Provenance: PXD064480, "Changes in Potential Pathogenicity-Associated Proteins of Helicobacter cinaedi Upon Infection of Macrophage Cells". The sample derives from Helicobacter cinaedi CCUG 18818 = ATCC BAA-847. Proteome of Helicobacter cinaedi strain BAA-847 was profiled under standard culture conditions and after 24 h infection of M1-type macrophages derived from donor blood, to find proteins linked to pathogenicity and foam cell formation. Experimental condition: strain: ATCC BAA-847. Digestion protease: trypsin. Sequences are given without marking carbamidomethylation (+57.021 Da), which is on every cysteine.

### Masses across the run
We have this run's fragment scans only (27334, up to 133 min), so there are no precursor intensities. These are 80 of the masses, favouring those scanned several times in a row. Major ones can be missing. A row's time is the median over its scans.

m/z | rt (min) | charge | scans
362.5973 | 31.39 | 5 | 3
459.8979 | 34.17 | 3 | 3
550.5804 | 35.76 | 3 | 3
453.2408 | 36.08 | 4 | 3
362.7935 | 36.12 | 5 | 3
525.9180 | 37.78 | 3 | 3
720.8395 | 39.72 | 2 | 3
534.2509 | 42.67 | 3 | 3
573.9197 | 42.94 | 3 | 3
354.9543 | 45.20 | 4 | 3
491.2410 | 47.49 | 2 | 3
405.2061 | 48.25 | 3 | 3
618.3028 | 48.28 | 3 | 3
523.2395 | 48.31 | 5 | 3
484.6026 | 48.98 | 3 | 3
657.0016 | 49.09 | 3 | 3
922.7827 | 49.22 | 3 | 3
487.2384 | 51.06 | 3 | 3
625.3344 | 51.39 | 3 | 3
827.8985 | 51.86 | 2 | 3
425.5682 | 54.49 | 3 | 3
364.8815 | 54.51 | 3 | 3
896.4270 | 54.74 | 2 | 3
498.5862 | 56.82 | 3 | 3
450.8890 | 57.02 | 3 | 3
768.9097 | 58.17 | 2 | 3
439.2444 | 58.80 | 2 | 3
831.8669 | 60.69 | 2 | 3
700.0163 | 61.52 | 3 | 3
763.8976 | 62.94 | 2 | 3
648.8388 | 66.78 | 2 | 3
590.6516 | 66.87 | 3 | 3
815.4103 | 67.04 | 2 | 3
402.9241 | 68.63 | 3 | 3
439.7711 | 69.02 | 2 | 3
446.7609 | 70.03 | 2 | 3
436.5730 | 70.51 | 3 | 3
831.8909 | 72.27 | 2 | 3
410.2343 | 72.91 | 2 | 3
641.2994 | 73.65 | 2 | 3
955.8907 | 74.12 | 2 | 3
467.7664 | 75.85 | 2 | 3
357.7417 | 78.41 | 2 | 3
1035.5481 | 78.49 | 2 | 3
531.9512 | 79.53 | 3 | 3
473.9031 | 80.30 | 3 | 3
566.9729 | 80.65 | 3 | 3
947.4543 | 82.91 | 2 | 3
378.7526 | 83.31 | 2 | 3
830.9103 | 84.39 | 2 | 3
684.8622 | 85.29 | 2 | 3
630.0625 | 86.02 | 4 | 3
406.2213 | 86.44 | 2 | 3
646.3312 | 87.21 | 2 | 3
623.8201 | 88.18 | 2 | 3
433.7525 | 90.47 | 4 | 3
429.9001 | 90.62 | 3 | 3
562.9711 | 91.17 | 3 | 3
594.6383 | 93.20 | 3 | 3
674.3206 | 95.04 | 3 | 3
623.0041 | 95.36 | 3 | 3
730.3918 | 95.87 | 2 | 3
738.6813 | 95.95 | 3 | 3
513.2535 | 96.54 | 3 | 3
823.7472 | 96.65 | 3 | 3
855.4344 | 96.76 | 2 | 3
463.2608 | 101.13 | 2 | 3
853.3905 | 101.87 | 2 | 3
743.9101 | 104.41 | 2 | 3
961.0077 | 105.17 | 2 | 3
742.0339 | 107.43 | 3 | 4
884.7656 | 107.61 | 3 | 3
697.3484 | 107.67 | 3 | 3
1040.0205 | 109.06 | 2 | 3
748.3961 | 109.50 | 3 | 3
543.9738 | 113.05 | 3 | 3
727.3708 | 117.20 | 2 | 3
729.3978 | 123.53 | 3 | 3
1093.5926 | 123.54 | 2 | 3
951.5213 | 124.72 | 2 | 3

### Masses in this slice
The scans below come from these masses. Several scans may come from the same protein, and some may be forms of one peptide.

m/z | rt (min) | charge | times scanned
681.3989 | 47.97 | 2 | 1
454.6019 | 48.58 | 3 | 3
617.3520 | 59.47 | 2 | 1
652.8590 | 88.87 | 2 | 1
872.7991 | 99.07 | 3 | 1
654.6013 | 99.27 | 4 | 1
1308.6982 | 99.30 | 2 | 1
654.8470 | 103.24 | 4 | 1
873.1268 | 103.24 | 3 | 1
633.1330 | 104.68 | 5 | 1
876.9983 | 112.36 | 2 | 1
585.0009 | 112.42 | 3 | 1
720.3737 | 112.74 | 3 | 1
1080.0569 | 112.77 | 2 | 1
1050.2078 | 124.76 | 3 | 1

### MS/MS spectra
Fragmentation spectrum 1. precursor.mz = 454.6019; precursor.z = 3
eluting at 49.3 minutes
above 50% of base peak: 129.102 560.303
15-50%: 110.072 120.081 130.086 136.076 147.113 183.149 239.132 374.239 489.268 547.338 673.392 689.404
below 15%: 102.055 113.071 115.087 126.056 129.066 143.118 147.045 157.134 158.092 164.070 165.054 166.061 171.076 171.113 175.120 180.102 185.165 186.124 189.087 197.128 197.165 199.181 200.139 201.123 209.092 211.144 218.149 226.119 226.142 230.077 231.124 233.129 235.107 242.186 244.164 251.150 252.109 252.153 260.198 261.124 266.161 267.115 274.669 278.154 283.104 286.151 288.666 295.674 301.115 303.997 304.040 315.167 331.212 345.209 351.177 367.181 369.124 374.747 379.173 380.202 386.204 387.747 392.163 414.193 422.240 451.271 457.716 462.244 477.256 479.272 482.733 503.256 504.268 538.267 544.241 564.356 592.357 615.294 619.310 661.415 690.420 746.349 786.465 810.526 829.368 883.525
Labelled peaks: {"147.113": "y1", "260.198": "y2", "374.239": "y4", "489.268": "y5", "560.303": "y6", "673.392": "y7", "786.465": "y8", "883.525": "y9", "266.161": "b2", "380.202": "b3", "479.272": "b4", "288.666": "b5++", "689.404": "b6", "345.209": "b6++", "129.102": "y1-H2O", "130.086": "y1-NH3", "242.186": "y2-H2O", "462.244": "b4-NH3", "661.415": "a6", "230.077": "int DGG", "301.115": "int ADGG", "351.177": "int HNV", "110.072": "immonium H"}
Peptide matches: {"KHNVPLIADGGIK": "high"}
Source protein: Inosine-5'-monophosphate dehydrogenase (guaB, A0AAI8ML05)

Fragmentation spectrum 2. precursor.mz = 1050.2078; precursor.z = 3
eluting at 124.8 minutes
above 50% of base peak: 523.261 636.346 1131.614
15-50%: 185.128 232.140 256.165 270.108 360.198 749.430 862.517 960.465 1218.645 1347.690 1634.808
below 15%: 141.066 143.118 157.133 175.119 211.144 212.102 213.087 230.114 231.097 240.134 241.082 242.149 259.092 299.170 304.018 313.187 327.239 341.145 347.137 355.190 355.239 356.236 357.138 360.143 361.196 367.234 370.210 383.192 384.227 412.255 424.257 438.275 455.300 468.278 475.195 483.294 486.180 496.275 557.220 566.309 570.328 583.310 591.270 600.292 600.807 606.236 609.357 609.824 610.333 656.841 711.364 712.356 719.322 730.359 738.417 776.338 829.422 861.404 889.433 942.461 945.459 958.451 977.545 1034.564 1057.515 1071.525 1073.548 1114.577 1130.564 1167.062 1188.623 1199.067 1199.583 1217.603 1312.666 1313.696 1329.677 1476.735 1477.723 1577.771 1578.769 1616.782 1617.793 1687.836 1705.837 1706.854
Labelled peaks: {"175.119": "y1", "232.140": "y2", "360.198": "y3", "523.261": "y4", "636.346": "y5", "749.430": "y6", "862.517": "y7", "977.545": "y8", "1034.564": "y9", "1131.614": "y10", "566.309": "y10++", "1218.645": "y11", "609.824": "y11++", "1347.690": "y12", "1476.735": "y13", "1577.771": "y14", "1634.808": "y15", "1705.837": "y16", "185.128": "b2", "256.165": "b3", "355.239": "b4", "412.255": "b5", "483.294": "b6", "570.328": "b7", "730.359": "b8", "829.422": "b9", "960.465": "b10", "1073.548": "b11", "1130.564": "b12", "1217.603": "b13", "1114.577": "y10-NH3", "1329.677": "y12-H2O", "1616.782": "y15-H2O", "1617.793": "y15-NH3", "1687.836": "y16-H2O", "942.461": "b10-H2O", "1199.583": "b13-H2O", "1312.666": "b14-H2O", "157.133": "a2", "327.239": "a4", "455.300": "a6", "212.102": "int AGT-H2O", "213.087": "int TE-H2O", "230.114": "int AGT", "231.097": "int TE", "241.082": "int EE-H2O", "242.149": "int LAG", "259.092": "int EE", "270.108": "int PGD", "299.170": "int AVGA", "347.137": "int SCV", "357.138": "int SPGD", "383.192": "int PGDL", "496.275": "int PGDLI", "609.357": "int PGDLII", "1578.769": "y14 isotope", "1706.854": "y16 isotope"}
Peptide matches: {"ALAVGASCVMIGSLLAGTEESPGDLIIYQGR": "high"}
Source protein: Inosine-5'-monophosphate dehydrogenase (guaB, A0AAI8ML05)

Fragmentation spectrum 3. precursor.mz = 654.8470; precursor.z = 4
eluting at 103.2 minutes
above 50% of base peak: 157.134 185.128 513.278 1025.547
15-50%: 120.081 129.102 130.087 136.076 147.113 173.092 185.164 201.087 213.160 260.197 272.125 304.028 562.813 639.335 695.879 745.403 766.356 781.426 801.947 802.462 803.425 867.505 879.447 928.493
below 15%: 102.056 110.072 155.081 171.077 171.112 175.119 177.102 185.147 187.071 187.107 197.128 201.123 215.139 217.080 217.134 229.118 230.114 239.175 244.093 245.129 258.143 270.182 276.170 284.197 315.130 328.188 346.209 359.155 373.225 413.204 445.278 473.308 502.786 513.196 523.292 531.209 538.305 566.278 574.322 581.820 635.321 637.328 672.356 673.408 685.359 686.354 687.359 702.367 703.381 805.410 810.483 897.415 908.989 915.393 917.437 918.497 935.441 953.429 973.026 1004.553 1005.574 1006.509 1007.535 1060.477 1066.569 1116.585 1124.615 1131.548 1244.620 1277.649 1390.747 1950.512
Labelled peaks: {"147.113": "y1", "260.197": "y2", "473.308": "y4", "810.483": "y7", "867.505": "y8", "1004.553": "y9", "502.786": "y9++", "538.305": "y10++", "581.820": "y11++", "1277.649": "y12", "639.335": "y12++", "1390.747": "y13", "695.879": "y13++", "745.403": "y14++", "801.947": "y15++", "908.989": "y17++", "973.026": "y19++", "1116.585": "y22++", "201.087": "b2", "272.125": "b3", "915.393": "b10", "129.102": "y1-H2O", "130.087": "y1-NH3", "687.359": "y13-NH3++", "173.092": "a2", "244.093": "int N[+0.9840]AG", "315.130": "int N[+0.9840]AGA", "328.188": "int DVL", "102.056": "immonium E", "110.072": "immonium H"}
Peptide matches: {"AEALTN[+0.9840]AGADVLVLDSAHGHSINVLK": "fairly high"}
Source protein: Inosine-5'-monophosphate dehydrogenase (guaB, A0AAI8ML05)

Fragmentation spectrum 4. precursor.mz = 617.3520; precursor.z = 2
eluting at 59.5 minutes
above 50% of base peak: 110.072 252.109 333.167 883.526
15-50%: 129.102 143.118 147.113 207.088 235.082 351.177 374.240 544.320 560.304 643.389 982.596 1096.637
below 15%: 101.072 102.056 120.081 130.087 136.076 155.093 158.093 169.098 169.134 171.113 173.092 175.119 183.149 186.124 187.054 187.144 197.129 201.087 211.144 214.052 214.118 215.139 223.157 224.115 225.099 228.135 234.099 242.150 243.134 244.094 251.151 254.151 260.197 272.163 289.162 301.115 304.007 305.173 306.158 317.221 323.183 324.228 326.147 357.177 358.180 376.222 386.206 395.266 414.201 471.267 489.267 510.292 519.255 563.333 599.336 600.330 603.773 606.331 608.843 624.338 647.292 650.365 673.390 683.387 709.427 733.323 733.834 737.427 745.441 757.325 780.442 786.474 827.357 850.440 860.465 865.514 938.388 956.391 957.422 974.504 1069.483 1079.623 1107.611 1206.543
Compared with scan 1, this peptide measures about 128.09 Da lighter. The peaks in common include scan 1's y1, y2, y4, y5, y6, y7, y8 and y9. Shifted by that mass: scan 1's b3 to 252.109 (b2 here), b4 to 351.177 (b3 here).
Labelled peaks: {"147.113": "y1", "260.197": "y2", "317.221": "y3", "374.240": "y4", "489.267": "y5", "560.304": "y6", "673.390": "y7", "786.474": "y8", "883.526": "y9", "982.596": "y10", "1096.637": "y11", "252.109": "b2", "351.177": "b3", "745.441": "b7", "860.465": "b8", "974.504": "b10", "129.102": "y1-H2O", "130.087": "y1-NH3", "865.514": "y9-H2O", "234.099": "b2-H2O", "235.082": "b2-NH3", "333.167": "b3-H2O", "224.115": "a2", "323.183": "a3", "608.843": "p-NH3++", "143.118": "int GI-CO", "169.134": "int VP-CO", "171.113": "int GI", "183.149": "int PL-CO", "186.124": "int NV-CO", "197.129": "int VP", "211.144": "int PL", "214.118": "int NV", "228.135": "int GGI", "244.094": "int ADG", "301.115": "int ADGG", "324.228": "int PLI", "357.177": "int IADG", "395.266": "int PLIA", "510.292": "int PLIAD", "110.072": "immonium H"}
Peptide matches: {"HNVPLIADGGIK": "high"}
Source protein: Inosine-5'-monophosphate dehydrogenase (guaB, A0AAI8ML05)

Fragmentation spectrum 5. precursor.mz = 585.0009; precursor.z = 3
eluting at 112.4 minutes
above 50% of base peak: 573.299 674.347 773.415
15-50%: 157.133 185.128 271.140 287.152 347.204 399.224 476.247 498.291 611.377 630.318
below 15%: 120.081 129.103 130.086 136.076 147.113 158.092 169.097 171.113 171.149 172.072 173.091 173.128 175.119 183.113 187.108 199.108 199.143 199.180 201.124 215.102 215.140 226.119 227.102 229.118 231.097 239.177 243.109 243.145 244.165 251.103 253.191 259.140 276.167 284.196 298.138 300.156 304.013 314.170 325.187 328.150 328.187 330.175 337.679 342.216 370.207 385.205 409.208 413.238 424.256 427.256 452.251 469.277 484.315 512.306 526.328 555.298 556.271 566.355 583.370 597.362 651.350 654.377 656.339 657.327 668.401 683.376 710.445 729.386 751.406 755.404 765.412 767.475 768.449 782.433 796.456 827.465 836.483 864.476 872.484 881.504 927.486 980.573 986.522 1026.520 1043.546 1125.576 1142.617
Labelled peaks: {"175.119": "y1", "276.167": "y2", "347.204": "y3", "476.247": "y4", "573.299": "y5", "287.152": "y5++", "674.347": "y6", "337.679": "y6++", "773.415": "y7", "872.484": "y8", "986.522": "y9", "1043.546": "y10", "1142.617": "y11", "185.128": "b2", "413.238": "b4", "512.306": "b5", "611.377": "b6", "710.445": "b7", "881.504": "b9", "980.573": "b10", "158.092": "y1-NH3", "259.140": "y2-NH3", "330.175": "y3-NH3", "556.271": "y5-NH3", "656.339": "y6-H2O", "657.327": "y6-NH3", "755.404": "y7-H2O", "1026.520": "y10-NH3", "864.476": "b9-NH3", "157.133": "a2", "484.315": "a5", "171.113": "int TP-CO", "171.149": "int VV-CO", "172.072": "int GN", "173.091": "int AT", "173.128": "int VT-CO", "183.113": "int VT-H2O", "187.108": "int DV-CO", "199.108": "int TP", "199.143": "int VV", "201.124": "int VT", "215.102": "int DV", "227.102": "int PE", "229.118": "int ID", "271.140": "int VGN", "298.138": "int PEA", "300.156": "int AID", "314.170": "int DVV", "328.150": "int TPE", "328.187": "int IDV", "370.207": "int VVGN", "399.224": "int AIDV", "427.256": "int IDVV"}
Peptide matches: {"LAIDVVVGNVVTPEATR": "high"}
Source protein: Inosine-5'-monophosphate dehydrogenase (guaB, A0AAI8ML05)

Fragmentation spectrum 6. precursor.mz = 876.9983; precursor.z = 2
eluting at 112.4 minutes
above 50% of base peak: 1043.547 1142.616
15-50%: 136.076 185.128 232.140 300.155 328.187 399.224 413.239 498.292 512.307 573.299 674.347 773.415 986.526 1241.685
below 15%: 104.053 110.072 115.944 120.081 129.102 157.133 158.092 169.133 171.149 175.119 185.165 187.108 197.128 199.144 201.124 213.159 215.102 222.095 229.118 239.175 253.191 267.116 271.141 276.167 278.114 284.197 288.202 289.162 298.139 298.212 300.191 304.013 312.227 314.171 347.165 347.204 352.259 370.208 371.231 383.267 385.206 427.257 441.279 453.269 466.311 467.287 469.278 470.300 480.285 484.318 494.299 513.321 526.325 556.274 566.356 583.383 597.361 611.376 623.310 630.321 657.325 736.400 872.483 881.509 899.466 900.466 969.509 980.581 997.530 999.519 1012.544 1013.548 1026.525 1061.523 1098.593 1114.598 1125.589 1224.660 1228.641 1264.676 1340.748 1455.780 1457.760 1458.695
The same neutral mass as scan 5, at another charge and at about the same time. Recurring here: that scan's y3, y5, y6, y7, y8, y9, y10 and y11.
Labelled peaks: {"175.119": "y1", "276.167": "y2", "347.204": "y3", "573.299": "y5", "674.347": "y6", "773.415": "y7", "872.483": "y8", "986.526": "y9", "1043.547": "y10", "1142.616": "y11", "1241.685": "y12", "1340.748": "y13", "1455.780": "y14", "185.128": "b2", "298.212": "b3", "413.239": "b4", "512.307": "b5", "611.376": "b6", "881.509": "b9", "980.581": "b10", "158.092": "y1-NH3", "556.274": "y5-NH3", "657.325": "y6-NH3", "1026.525": "y10-NH3", "1125.589": "y11-NH3", "1224.660": "y12-NH3", "494.299": "b5-H2O", "157.133": "a2", "583.383": "a6", "171.149": "int VV-CO", "187.108": "int DV-CO", "199.144": "int VV", "201.124": "int VT", "215.102": "int DV", "229.118": "int ID", "271.141": "int VGN", "298.139": "int PEA", "300.155": "int AID", "300.191": "int VVT", "314.171": "int DVV", "328.187": "int IDV", "370.208": "int VVGN", "399.224": "int AIDV", "427.257": "int IDVV"}
Peptide matches: {"LAIDVVVGNVVTPEATR": "high"}
Source protein: Inosine-5'-monophosphate dehydrogenase (guaB, A0AAI8ML05)
Likely interfering peptide: MYDDNTLYIYIDGR, 2+, precursor 876.40. Ions: y2 232.140, y3 347.165, y6 736.400, y7 899.466, y8 1012.544

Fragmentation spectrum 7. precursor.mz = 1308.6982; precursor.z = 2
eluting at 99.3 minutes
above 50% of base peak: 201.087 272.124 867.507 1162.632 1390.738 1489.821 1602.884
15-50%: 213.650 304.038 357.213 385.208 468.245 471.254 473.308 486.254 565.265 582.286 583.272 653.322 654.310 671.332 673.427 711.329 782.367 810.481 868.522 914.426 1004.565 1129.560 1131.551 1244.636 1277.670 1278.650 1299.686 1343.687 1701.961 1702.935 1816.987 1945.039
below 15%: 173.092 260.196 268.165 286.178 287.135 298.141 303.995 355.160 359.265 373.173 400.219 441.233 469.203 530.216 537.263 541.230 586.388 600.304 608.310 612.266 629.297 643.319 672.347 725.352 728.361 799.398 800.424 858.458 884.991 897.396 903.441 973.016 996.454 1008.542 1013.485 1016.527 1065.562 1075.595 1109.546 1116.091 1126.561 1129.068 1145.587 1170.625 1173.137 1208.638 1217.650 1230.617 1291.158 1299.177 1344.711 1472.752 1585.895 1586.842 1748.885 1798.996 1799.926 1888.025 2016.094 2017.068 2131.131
Labelled peaks: {"260.196": "y2", "359.265": "y3", "473.308": "y4", "586.388": "y5", "673.427": "y6", "810.481": "y7", "867.507": "y8", "1004.565": "y9", "1075.595": "y10", "1162.632": "y11", "1277.670": "y12", "1390.738": "y13", "1489.821": "y14", "1602.884": "y15", "1701.961": "y16", "1816.987": "y17", "1888.025": "y18", "1945.039": "y19", "973.016": "y19++", "2016.094": "y20", "1008.542": "y20++", "1065.562": "y21++", "1116.091": "y22++", "201.087": "b2", "272.124": "b3", "385.208": "b4", "486.254": "b5", "600.304": "b6", "671.332": "b7", "728.361": "b8", "799.398": "b9", "914.426": "b10", "1013.485": "b11", "1126.561": "b12", "1748.885": "b18", "903.441": "b19++", "1129.068": "b23++", "1145.587": "y11-NH3", "1585.895": "y15-NH3", "1798.996": "y17-H2O", "468.245": "b5-H2O", "582.286": "b6-H2O", "583.272": "b6-NH3", "653.322": "b7-H2O", "654.310": "b7-NH3", "711.329": "b8-NH3", "782.367": "b9-NH3", "897.396": "b10-NH3", "996.454": "b11-NH3", "1109.546": "b12-NH3", "1208.638": "b13-NH3", "173.092": "a2", "357.213": "a4", "1299.177": "p-H2O++", "1299.686": "p-NH3++", "268.165": "int ALT-H2O", "286.178": "int ALT", "287.135": "int TNA", "400.219": "int ALTN", "1129.560": "b23++ isotope"}
Peptide matches: {"AEALTNAGADVLVLDSAHGHSINVLK selected as M+1": "high"}
Source protein: Inosine-5'-monophosphate dehydrogenase (guaB, A0AAI8ML05)

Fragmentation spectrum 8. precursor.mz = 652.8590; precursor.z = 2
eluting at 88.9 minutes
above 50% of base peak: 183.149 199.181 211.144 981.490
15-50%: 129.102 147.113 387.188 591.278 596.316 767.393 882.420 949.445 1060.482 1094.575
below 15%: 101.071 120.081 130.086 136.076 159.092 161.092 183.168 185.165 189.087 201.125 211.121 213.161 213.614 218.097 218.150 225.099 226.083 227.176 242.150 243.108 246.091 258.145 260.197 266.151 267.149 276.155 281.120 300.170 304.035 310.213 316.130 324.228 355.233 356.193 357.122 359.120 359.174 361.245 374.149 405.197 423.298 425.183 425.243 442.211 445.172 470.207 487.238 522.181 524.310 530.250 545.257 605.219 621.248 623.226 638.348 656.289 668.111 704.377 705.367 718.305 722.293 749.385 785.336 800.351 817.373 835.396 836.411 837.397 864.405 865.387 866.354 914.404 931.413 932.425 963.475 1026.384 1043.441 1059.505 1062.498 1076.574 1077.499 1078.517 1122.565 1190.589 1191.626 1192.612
Labelled peaks: {"147.113": "y1", "260.197": "y2", "361.245": "y3", "524.310": "y4", "638.348": "y5", "767.393": "y6", "882.420": "y7", "981.490": "y8", "1094.575": "y9", "1191.626": "y10", "596.316": "y10++", "211.144": "b2", "324.228": "b3", "423.298": "b4", "129.102": "y1-H2O", "130.086": "y1-NH3", "749.385": "y6-H2O", "864.405": "y7-H2O", "865.387": "y7-NH3", "963.475": "y8-H2O", "183.149": "a2", "185.165": "int IV-CO", "213.161": "int IV", "310.213": "int PIV", "359.120": "int DEN", "522.181": "int DENY", "136.076": "immonium Y"}
Peptide matches: {"LPIVDENYTLK": "high"}
Source protein: Inosine-5'-monophosphate dehydrogenase (guaB, A0AAI8ML05)
Likely interfering peptide: IIQNMLWEEK, 2+, precursor 652.34. Ions: b2 227.176, y2 276.155, b3 355.233, y3 405.197, y4 591.278, y6 835.396, y7 949.445, y8 1077.499, y9 1190.589

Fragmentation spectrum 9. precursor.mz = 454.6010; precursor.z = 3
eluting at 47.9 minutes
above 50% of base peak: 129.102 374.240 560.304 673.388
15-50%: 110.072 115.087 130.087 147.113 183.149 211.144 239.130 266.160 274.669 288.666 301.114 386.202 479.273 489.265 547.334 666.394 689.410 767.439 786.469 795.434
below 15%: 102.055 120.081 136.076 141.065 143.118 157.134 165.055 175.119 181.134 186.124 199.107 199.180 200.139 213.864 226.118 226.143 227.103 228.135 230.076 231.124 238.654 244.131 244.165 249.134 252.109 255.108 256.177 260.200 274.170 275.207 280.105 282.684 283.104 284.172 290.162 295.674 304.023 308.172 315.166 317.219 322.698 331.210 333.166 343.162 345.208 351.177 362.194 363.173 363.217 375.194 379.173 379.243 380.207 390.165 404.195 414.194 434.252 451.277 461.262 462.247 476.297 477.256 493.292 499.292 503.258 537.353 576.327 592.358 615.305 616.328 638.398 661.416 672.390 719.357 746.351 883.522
Same precursor as scan 1. The peaks in common include scan 1's y1, y2, y4, y5, y6, y7, y8 and y9.
Labelled peaks: {"147.113": "y1", "260.200": "y2", "317.219": "y3", "374.240": "y4", "489.265": "y5", "560.304": "y6", "673.388": "y7", "786.469": "y8", "883.522": "y9", "266.160": "b2", "380.207": "b3", "479.273": "b4", "576.327": "b5", "288.666": "b5++", "689.410": "b6", "345.208": "b6++", "129.102": "y1-H2O", "130.087": "y1-NH3", "249.134": "b2-NH3", "362.194": "b3-H2O", "363.173": "b3-NH3", "461.262": "b4-H2O", "462.247": "b4-NH3", "672.390": "b6-NH3", "451.277": "a4", "661.416": "a6", "183.149": "int PL-CO", "211.144": "int PL", "228.135": "int GGI", "230.076": "int DGG", "252.109": "int HN", "301.114": "int ADGG", "343.162": "int DGGI", "351.177": "int HNV", "110.072": "immonium H"}
Peptide matches: {"KHNVPLIADGGIK": "high"}
Source protein: Inosine-5'-monophosphate dehydrogenase (guaB, A0AAI8ML05)

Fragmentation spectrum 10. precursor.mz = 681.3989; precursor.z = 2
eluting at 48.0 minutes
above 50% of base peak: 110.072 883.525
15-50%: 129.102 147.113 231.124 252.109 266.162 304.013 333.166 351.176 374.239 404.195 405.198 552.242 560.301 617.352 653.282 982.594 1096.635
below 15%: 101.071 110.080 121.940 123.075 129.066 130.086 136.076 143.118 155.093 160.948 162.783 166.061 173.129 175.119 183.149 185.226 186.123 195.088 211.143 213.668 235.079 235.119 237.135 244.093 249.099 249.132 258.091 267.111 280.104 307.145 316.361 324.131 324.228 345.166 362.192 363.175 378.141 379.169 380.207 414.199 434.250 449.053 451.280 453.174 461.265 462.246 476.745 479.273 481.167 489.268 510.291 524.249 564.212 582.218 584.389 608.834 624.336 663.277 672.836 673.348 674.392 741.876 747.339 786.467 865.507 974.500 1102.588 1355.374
Same neutral mass as scan 1, in a different charge state. Recurring here: scan 1's b3, b4, y1, y4, y5, y6, y8 and y9.
Labelled peaks: {"147.113": "y1", "374.239": "y4", "489.268": "y5", "560.301": "y6", "786.467": "y8", "883.525": "y9", "982.594": "y10", "1096.635": "y11", "617.352": "y12++", "266.162": "b2", "380.207": "b3", "479.273": "b4", "129.102": "y1-H2O", "130.086": "y1-NH3", "865.507": "y9-H2O", "608.834": "y12-NH3++", "249.132": "b2-NH3", "362.192": "b3-H2O", "363.175": "b3-NH3", "461.265": "b4-H2O", "462.246": "b4-NH3", "451.280": "a4", "183.149": "int PL-CO", "211.143": "int PL", "244.093": "int ADG", "252.109": "int HN", "324.228": "int PLI", "351.176": "int HNV", "510.291": "int PLIAD", "110.072": "immonium H"}
Peptide matches: {"KHNVPLIADGGIK": "high"}
Source protein: Inosine-5'-monophosphate dehydrogenase (guaB, A0AAI8ML05)

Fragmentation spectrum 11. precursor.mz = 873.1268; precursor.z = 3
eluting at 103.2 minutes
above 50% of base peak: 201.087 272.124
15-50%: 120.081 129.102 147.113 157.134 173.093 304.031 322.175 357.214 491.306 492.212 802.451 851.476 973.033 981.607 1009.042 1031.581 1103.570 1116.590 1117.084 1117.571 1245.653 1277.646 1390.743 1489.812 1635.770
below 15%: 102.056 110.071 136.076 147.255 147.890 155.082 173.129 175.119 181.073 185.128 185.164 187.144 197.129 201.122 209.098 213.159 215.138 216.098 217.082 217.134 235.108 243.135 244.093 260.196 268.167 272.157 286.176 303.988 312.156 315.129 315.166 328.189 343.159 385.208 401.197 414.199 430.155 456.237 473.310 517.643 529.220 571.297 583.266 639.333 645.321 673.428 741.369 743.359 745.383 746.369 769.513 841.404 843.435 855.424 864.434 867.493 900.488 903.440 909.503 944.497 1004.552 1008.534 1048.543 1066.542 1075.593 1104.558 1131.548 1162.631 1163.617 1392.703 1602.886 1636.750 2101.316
Labelled peaks: {"147.113": "y1", "260.196": "y2", "473.310": "y4", "673.428": "y6", "867.493": "y8", "1004.552": "y9", "1075.593": "y10", "1162.631": "y11", "1277.646": "y12", "639.333": "y12++", "1390.743": "y13", "1489.812": "y14", "1602.886": "y15", "851.476": "y16++", "973.033": "y19++", "1008.534": "y20++", "1116.590": "y22++", "201.087": "b2", "272.124": "b3", "385.208": "b4", "129.102": "y1-H2O", "900.488": "y17-NH3++", "583.266": "b6-H2O", "173.093": "a2", "357.214": "a4", "244.093": "int N[+0.9840]AG", "268.167": "int ALT-H2O", "286.176": "int ALT", "315.129": "int N[+0.9840]AGA", "315.166": "int SIN", "328.189": "int DVL", "343.159": "int GADV", "102.056": "immonium E", "110.071": "immonium H", "1009.042": "y20++ isotope", "1117.084": "y22++ isotope"}
Peptide matches: {"AEALTN[+0.9840]AGADVLVLDSAHGHSINVLK selected as M+1": "fairly high"}
Source protein: Inosine-5'-monophosphate dehydrogenase (guaB, A0AAI8ML05)

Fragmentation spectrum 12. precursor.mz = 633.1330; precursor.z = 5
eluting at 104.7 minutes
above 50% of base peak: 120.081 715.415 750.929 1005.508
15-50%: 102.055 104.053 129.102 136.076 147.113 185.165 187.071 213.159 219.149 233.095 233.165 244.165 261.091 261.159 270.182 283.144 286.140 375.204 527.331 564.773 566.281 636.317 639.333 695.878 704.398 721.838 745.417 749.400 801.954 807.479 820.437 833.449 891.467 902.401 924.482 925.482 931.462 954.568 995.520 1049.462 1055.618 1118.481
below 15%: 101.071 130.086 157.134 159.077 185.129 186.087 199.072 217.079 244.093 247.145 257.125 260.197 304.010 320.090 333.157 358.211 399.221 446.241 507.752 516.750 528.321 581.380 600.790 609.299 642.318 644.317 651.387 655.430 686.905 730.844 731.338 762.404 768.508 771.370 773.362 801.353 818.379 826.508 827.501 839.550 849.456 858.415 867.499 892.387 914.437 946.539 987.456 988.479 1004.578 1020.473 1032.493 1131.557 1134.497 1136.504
Against scan 3, this peptide measures about 545.27 Da heavier. Shared peaks include scan 3's y1, y2, y8, y12++, y13++, y14++ and y15++.
Labelled peaks: {"147.113": "y1", "260.197": "y2", "867.499": "y8", "1004.578": "y9", "639.333": "y12++", "695.878": "y13++", "745.417": "y14++", "801.954": "y15++", "924.482": "y27+++", "818.379": "b7", "931.462": "b8", "1032.493": "b9", "516.750": "b9++", "609.299": "b11++", "730.844": "b14++", "129.102": "y1-H2O", "130.086": "y1-NH3", "801.353": "b7-NH3", "914.437": "b8-NH3", "507.752": "b9-H2O++", "564.773": "b10-H2O++", "600.790": "b11-NH3++", "721.838": "b14-H2O++", "771.370": "b15-H2O++", "101.071": "a1", "244.093": "int GAD", "102.055": "immonium E", "120.081": "immonium F"}
Peptide matches: {"QFDRAEALTNAGADVLVLDSAHGHSINVLK": "fairly high"}
Source protein: Inosine-5'-monophosphate dehydrogenase (guaB, A0AAI8ML05)
Likely interfering peptide: GEVLAGAFVTDAIKPGVVR, 3+, precursor 633.70. Ions: b2 187.071, b3 286.140, b4 399.221, y5 527.331, y7 768.508, y8 839.550, y9 954.568, y10 1055.618

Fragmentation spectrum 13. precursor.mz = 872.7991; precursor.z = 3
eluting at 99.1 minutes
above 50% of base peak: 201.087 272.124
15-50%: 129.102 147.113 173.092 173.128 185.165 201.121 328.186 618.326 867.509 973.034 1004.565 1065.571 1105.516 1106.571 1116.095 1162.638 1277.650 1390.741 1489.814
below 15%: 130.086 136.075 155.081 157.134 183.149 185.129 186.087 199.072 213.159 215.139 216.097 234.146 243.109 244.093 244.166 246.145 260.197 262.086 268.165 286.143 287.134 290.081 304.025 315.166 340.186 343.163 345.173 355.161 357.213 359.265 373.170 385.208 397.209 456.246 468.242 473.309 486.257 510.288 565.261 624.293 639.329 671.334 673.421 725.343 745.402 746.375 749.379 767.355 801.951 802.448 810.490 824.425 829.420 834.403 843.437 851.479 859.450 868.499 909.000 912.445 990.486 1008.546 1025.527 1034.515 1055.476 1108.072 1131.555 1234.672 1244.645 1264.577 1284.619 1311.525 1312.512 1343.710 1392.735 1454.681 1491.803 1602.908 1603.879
Labelled peaks: {"147.113": "y1", "260.197": "y2", "359.265": "y3", "473.309": "y4", "673.421": "y6", "810.490": "y7", "867.509": "y8", "1004.565": "y9", "1162.638": "y11", "1277.650": "y12", "639.329": "y12++", "1390.741": "y13", "1489.814": "y14", "745.402": "y14++", "1602.908": "y15", "801.951": "y15++", "851.479": "y16++", "909.000": "y17++", "973.034": "y19++", "1008.546": "y20++", "1065.571": "y21++", "1116.095": "y22++", "201.087": "b2", "272.124": "b3", "385.208": "b4", "486.257": "b5", "671.334": "b7", "129.102": "y1-H2O", "130.086": "y1-NH3", "468.242": "b5-H2O", "173.092": "a2", "357.213": "a4", "157.134": "int AL-CO", "185.129": "int AL", "185.165": "int VL-CO", "186.087": "int NA", "213.159": "int VL", "215.139": "int LT", "216.097": "int TN", "243.109": "int NAG", "244.093": "int GAD", "287.134": "int TNA", "315.166": "int SIN", "328.186": "int DVL", "343.163": "int GADV", "802.448": "y15++ isotope"}
Peptide matches: {"AEALTNAGADVLVLDSAHGHSINVLK selected as M+1": "high"}
Source protein: Inosine-5'-monophosphate dehydrogenase (guaB, A0AAI8ML05)

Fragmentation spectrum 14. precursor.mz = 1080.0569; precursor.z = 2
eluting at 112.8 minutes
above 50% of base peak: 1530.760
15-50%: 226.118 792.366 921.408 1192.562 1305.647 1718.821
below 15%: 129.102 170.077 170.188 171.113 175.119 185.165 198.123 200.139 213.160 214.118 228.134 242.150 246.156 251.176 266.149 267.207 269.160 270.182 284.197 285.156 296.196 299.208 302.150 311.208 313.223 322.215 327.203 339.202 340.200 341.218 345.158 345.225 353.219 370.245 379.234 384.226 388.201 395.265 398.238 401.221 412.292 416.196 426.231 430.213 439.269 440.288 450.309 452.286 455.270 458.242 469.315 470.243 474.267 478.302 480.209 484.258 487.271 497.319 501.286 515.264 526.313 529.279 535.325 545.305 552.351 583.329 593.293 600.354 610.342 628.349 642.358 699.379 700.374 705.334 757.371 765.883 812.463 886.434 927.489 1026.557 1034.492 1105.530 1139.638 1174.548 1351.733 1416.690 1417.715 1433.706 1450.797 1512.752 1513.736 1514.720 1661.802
Labelled peaks: {"175.119": "y1", "246.156": "y2", "345.225": "y3", "474.267": "y4", "545.305": "y5", "705.334": "y6", "792.366": "y7", "921.408": "y8", "1034.492": "y9", "1105.530": "y10", "1192.562": "y11", "1305.647": "y12", "1433.706": "y13", "1530.760": "y14", "765.883": "y14++", "1661.802": "y15", "1718.821": "y16", "213.160": "b2", "284.197": "b3", "341.218": "b4", "440.288": "b5", "628.349": "b7", "1174.548": "y11-H2O", "1416.690": "y13-NH3", "1512.752": "y14-H2O", "1513.736": "y14-NH3", "757.371": "y14-NH3++", "610.342": "b7-H2O", "185.165": "a2", "313.223": "a4", "412.292": "a5", "600.354": "a7", "171.113": "int VA", "198.123": "int PQ-CO", "214.118": "int GVG", "226.118": "int PQ", "228.134": "int VAG", "242.150": "int QI", "285.156": "int AGVG", "327.203": "int VAGV", "339.202": "int PQI", "345.158": "int GVGM", "470.243": "int MPQI"}
Peptide matches: {"IVAGVGMPQISAIESCAEVAR selected as M+1": "high"}
Source protein: Inosine-5'-monophosphate dehydrogenase (guaB, A0AAI8ML05)

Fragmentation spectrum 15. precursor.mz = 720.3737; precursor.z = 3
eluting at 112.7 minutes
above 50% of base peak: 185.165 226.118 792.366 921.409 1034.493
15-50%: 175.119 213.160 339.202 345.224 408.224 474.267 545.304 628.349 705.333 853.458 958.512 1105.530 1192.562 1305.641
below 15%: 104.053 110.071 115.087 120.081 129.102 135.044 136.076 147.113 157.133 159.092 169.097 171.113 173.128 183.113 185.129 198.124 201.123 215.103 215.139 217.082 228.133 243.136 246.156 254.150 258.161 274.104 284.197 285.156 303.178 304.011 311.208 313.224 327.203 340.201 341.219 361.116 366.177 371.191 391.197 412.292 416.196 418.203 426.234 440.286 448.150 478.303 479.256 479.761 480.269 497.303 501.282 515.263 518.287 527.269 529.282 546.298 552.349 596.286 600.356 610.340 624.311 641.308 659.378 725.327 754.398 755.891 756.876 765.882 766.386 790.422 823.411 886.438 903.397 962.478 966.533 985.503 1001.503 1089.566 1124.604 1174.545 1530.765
Labelled peaks: {"175.119": "y1", "246.156": "y2", "345.224": "y3", "474.267": "y4", "545.304": "y5", "705.333": "y6", "792.366": "y7", "921.409": "y8", "1034.493": "y9", "1105.530": "y10", "1192.562": "y11", "1305.641": "y12", "1530.765": "y14", "765.882": "y14++", "213.160": "b2", "284.197": "b3", "341.219": "b4", "440.286": "b5", "497.303": "b6", "628.349": "b7", "853.458": "b9", "1124.604": "b12", "903.397": "y8-H2O", "1174.545": "y11-H2O", "756.876": "y14-H2O++", "610.340": "b7-H2O", "185.165": "a2", "313.224": "a4", "412.292": "a5", "600.356": "a7", "157.133": "int AI-CO", "171.113": "int VA", "173.128": "int IS-CO", "183.113": "int IS-H2O", "185.129": "int AI", "198.124": "int PQ-CO", "201.123": "int IS", "215.139": "int IE-CO", "217.082": "int ES", "226.118": "int PQ", "228.133": "int VAG", "243.136": "int IE", "285.156": "int AGVG", "327.203": "int VAGV", "339.202": "int PQI", "361.116": "int CAE", "371.191": "int AEVA", "426.234": "int PQIS", "448.150": "int ESCA", "104.053": "immonium M", "766.386": "y14++ isotope"}
Peptide matches: {"IVAGVGMPQISAIESCAEVAR selected as M+1": "high"}
Source protein: Inosine-5'-monophosphate dehydrogenase (guaB, A0AAI8ML05)

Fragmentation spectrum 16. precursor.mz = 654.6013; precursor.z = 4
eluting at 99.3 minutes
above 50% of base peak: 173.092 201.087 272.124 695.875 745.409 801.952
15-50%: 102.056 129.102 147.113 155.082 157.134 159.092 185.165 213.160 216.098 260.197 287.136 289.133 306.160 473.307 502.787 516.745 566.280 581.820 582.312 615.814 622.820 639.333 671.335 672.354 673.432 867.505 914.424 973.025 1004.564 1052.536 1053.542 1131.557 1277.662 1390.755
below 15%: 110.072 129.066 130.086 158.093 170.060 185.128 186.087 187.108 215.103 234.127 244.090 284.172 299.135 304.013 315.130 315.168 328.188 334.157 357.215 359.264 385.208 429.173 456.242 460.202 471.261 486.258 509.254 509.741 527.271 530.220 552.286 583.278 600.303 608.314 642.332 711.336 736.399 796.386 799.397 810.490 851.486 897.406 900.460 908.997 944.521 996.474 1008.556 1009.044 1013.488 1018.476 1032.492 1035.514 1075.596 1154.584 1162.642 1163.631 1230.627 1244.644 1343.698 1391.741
Relative to scan 3, this peptide measures about 0.98 Da lighter. Recurring here: scan 3's y12, y12++, y13, y13++, y14++, y15++, y17++ and y19++. Moved by the same mass: that scan's b10 to 914.424.
Labelled peaks: {"147.113": "y1", "260.197": "y2", "359.264": "y3", "473.307": "y4", "673.432": "y6", "810.490": "y7", "867.505": "y8", "1004.564": "y9", "502.787": "y9++", "1075.596": "y10", "1162.642": "y11", "581.820": "y11++", "1277.662": "y12", "639.333": "y12++", "1390.755": "y13", "695.875": "y13++", "745.409": "y14++", "801.952": "y15++", "851.486": "y16++", "908.997": "y17++", "944.521": "y18++", "973.025": "y19++", "1008.556": "y20++", "201.087": "b2", "272.124": "b3", "385.208": "b4", "486.258": "b5", "600.303": "b6", "671.335": "b7", "799.397": "b9", "914.424": "b10", "1013.488": "b11", "129.102": "y1-H2O", "130.086": "y1-NH3", "736.399": "y14-H2O++", "1163.631": "y23-H2O++", "583.278": "b6-NH3", "711.336": "b8-NH3", "897.406": "b10-NH3", "996.474": "b11-NH3", "173.092": "a2", "357.215": "a4", "129.066": "int AG", "157.134": "int AL-CO", "158.093": "int NA-CO", "185.128": "int AL", "185.165": "int VL-CO", "186.087": "int NA", "187.108": "int DV-CO", "213.160": "int VL", "215.103": "int DV", "216.098": "int TN", "287.136": "int TNA", "315.130": "int AGAD", "315.168": "int SIN", "328.188": "int DVL", "102.056": "immonium E", "110.072": "immonium H"}
Peptide matches: {"AEALTNAGADVLVLDSAHGHSINVLK": "high"}
Source protein: Inosine-5'-monophosphate dehydrogenase (guaB, A0AAI8ML05)

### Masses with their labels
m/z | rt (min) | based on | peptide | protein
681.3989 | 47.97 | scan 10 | KHNVPLIADGGIK | guaB
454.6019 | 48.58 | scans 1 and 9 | KHNVPLIADGGIK | guaB
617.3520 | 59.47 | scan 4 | HNVPLIADGGIK | guaB
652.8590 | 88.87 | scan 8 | LPIVDENYTLK | guaB
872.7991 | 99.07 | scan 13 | AEALTNAGADVLVLDSAHGHSINVLK selected as M+1 | guaB
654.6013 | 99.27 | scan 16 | AEALTNAGADVLVLDSAHGHSINVLK | guaB
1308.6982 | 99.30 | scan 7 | AEALTNAGADVLVLDSAHGHSINVLK selected as M+1 | guaB
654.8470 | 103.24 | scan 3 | AEALTN[+0.9840]AGADVLVLDSAHGHSINVLK | guaB
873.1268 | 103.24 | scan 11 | AEALTN[+0.9840]AGADVLVLDSAHGHSINVLK selected as M+1 | guaB
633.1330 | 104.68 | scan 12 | QFDRAEALTNAGADVLVLDSAHGHSINVLK | guaB
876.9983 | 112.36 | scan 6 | LAIDVVVGNVVTPEATR | guaB
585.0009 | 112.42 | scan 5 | LAIDVVVGNVVTPEATR | guaB
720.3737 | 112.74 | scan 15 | IVAGVGMPQISAIESCAEVAR selected as M+1 | guaB
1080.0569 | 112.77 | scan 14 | IVAGVGMPQISAIESCAEVAR selected as M+1 | guaB
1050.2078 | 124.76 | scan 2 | ALAVGASCVMIGSLLAGTEESPGDLIIYQGR | guaB

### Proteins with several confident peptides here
- Scans 1, 2, 3, 4, 5, 6, 7, 8, 9, 10, 11, 12, 13, 14, 15 and 16: 8 peptides of Inosine-5'-monophosphate dehydrogenase (guaB, A0AAI8ML05). These scans cover residues 181-191, 226-255, 264-280, 304-337 and 345-375 of its 481 residues.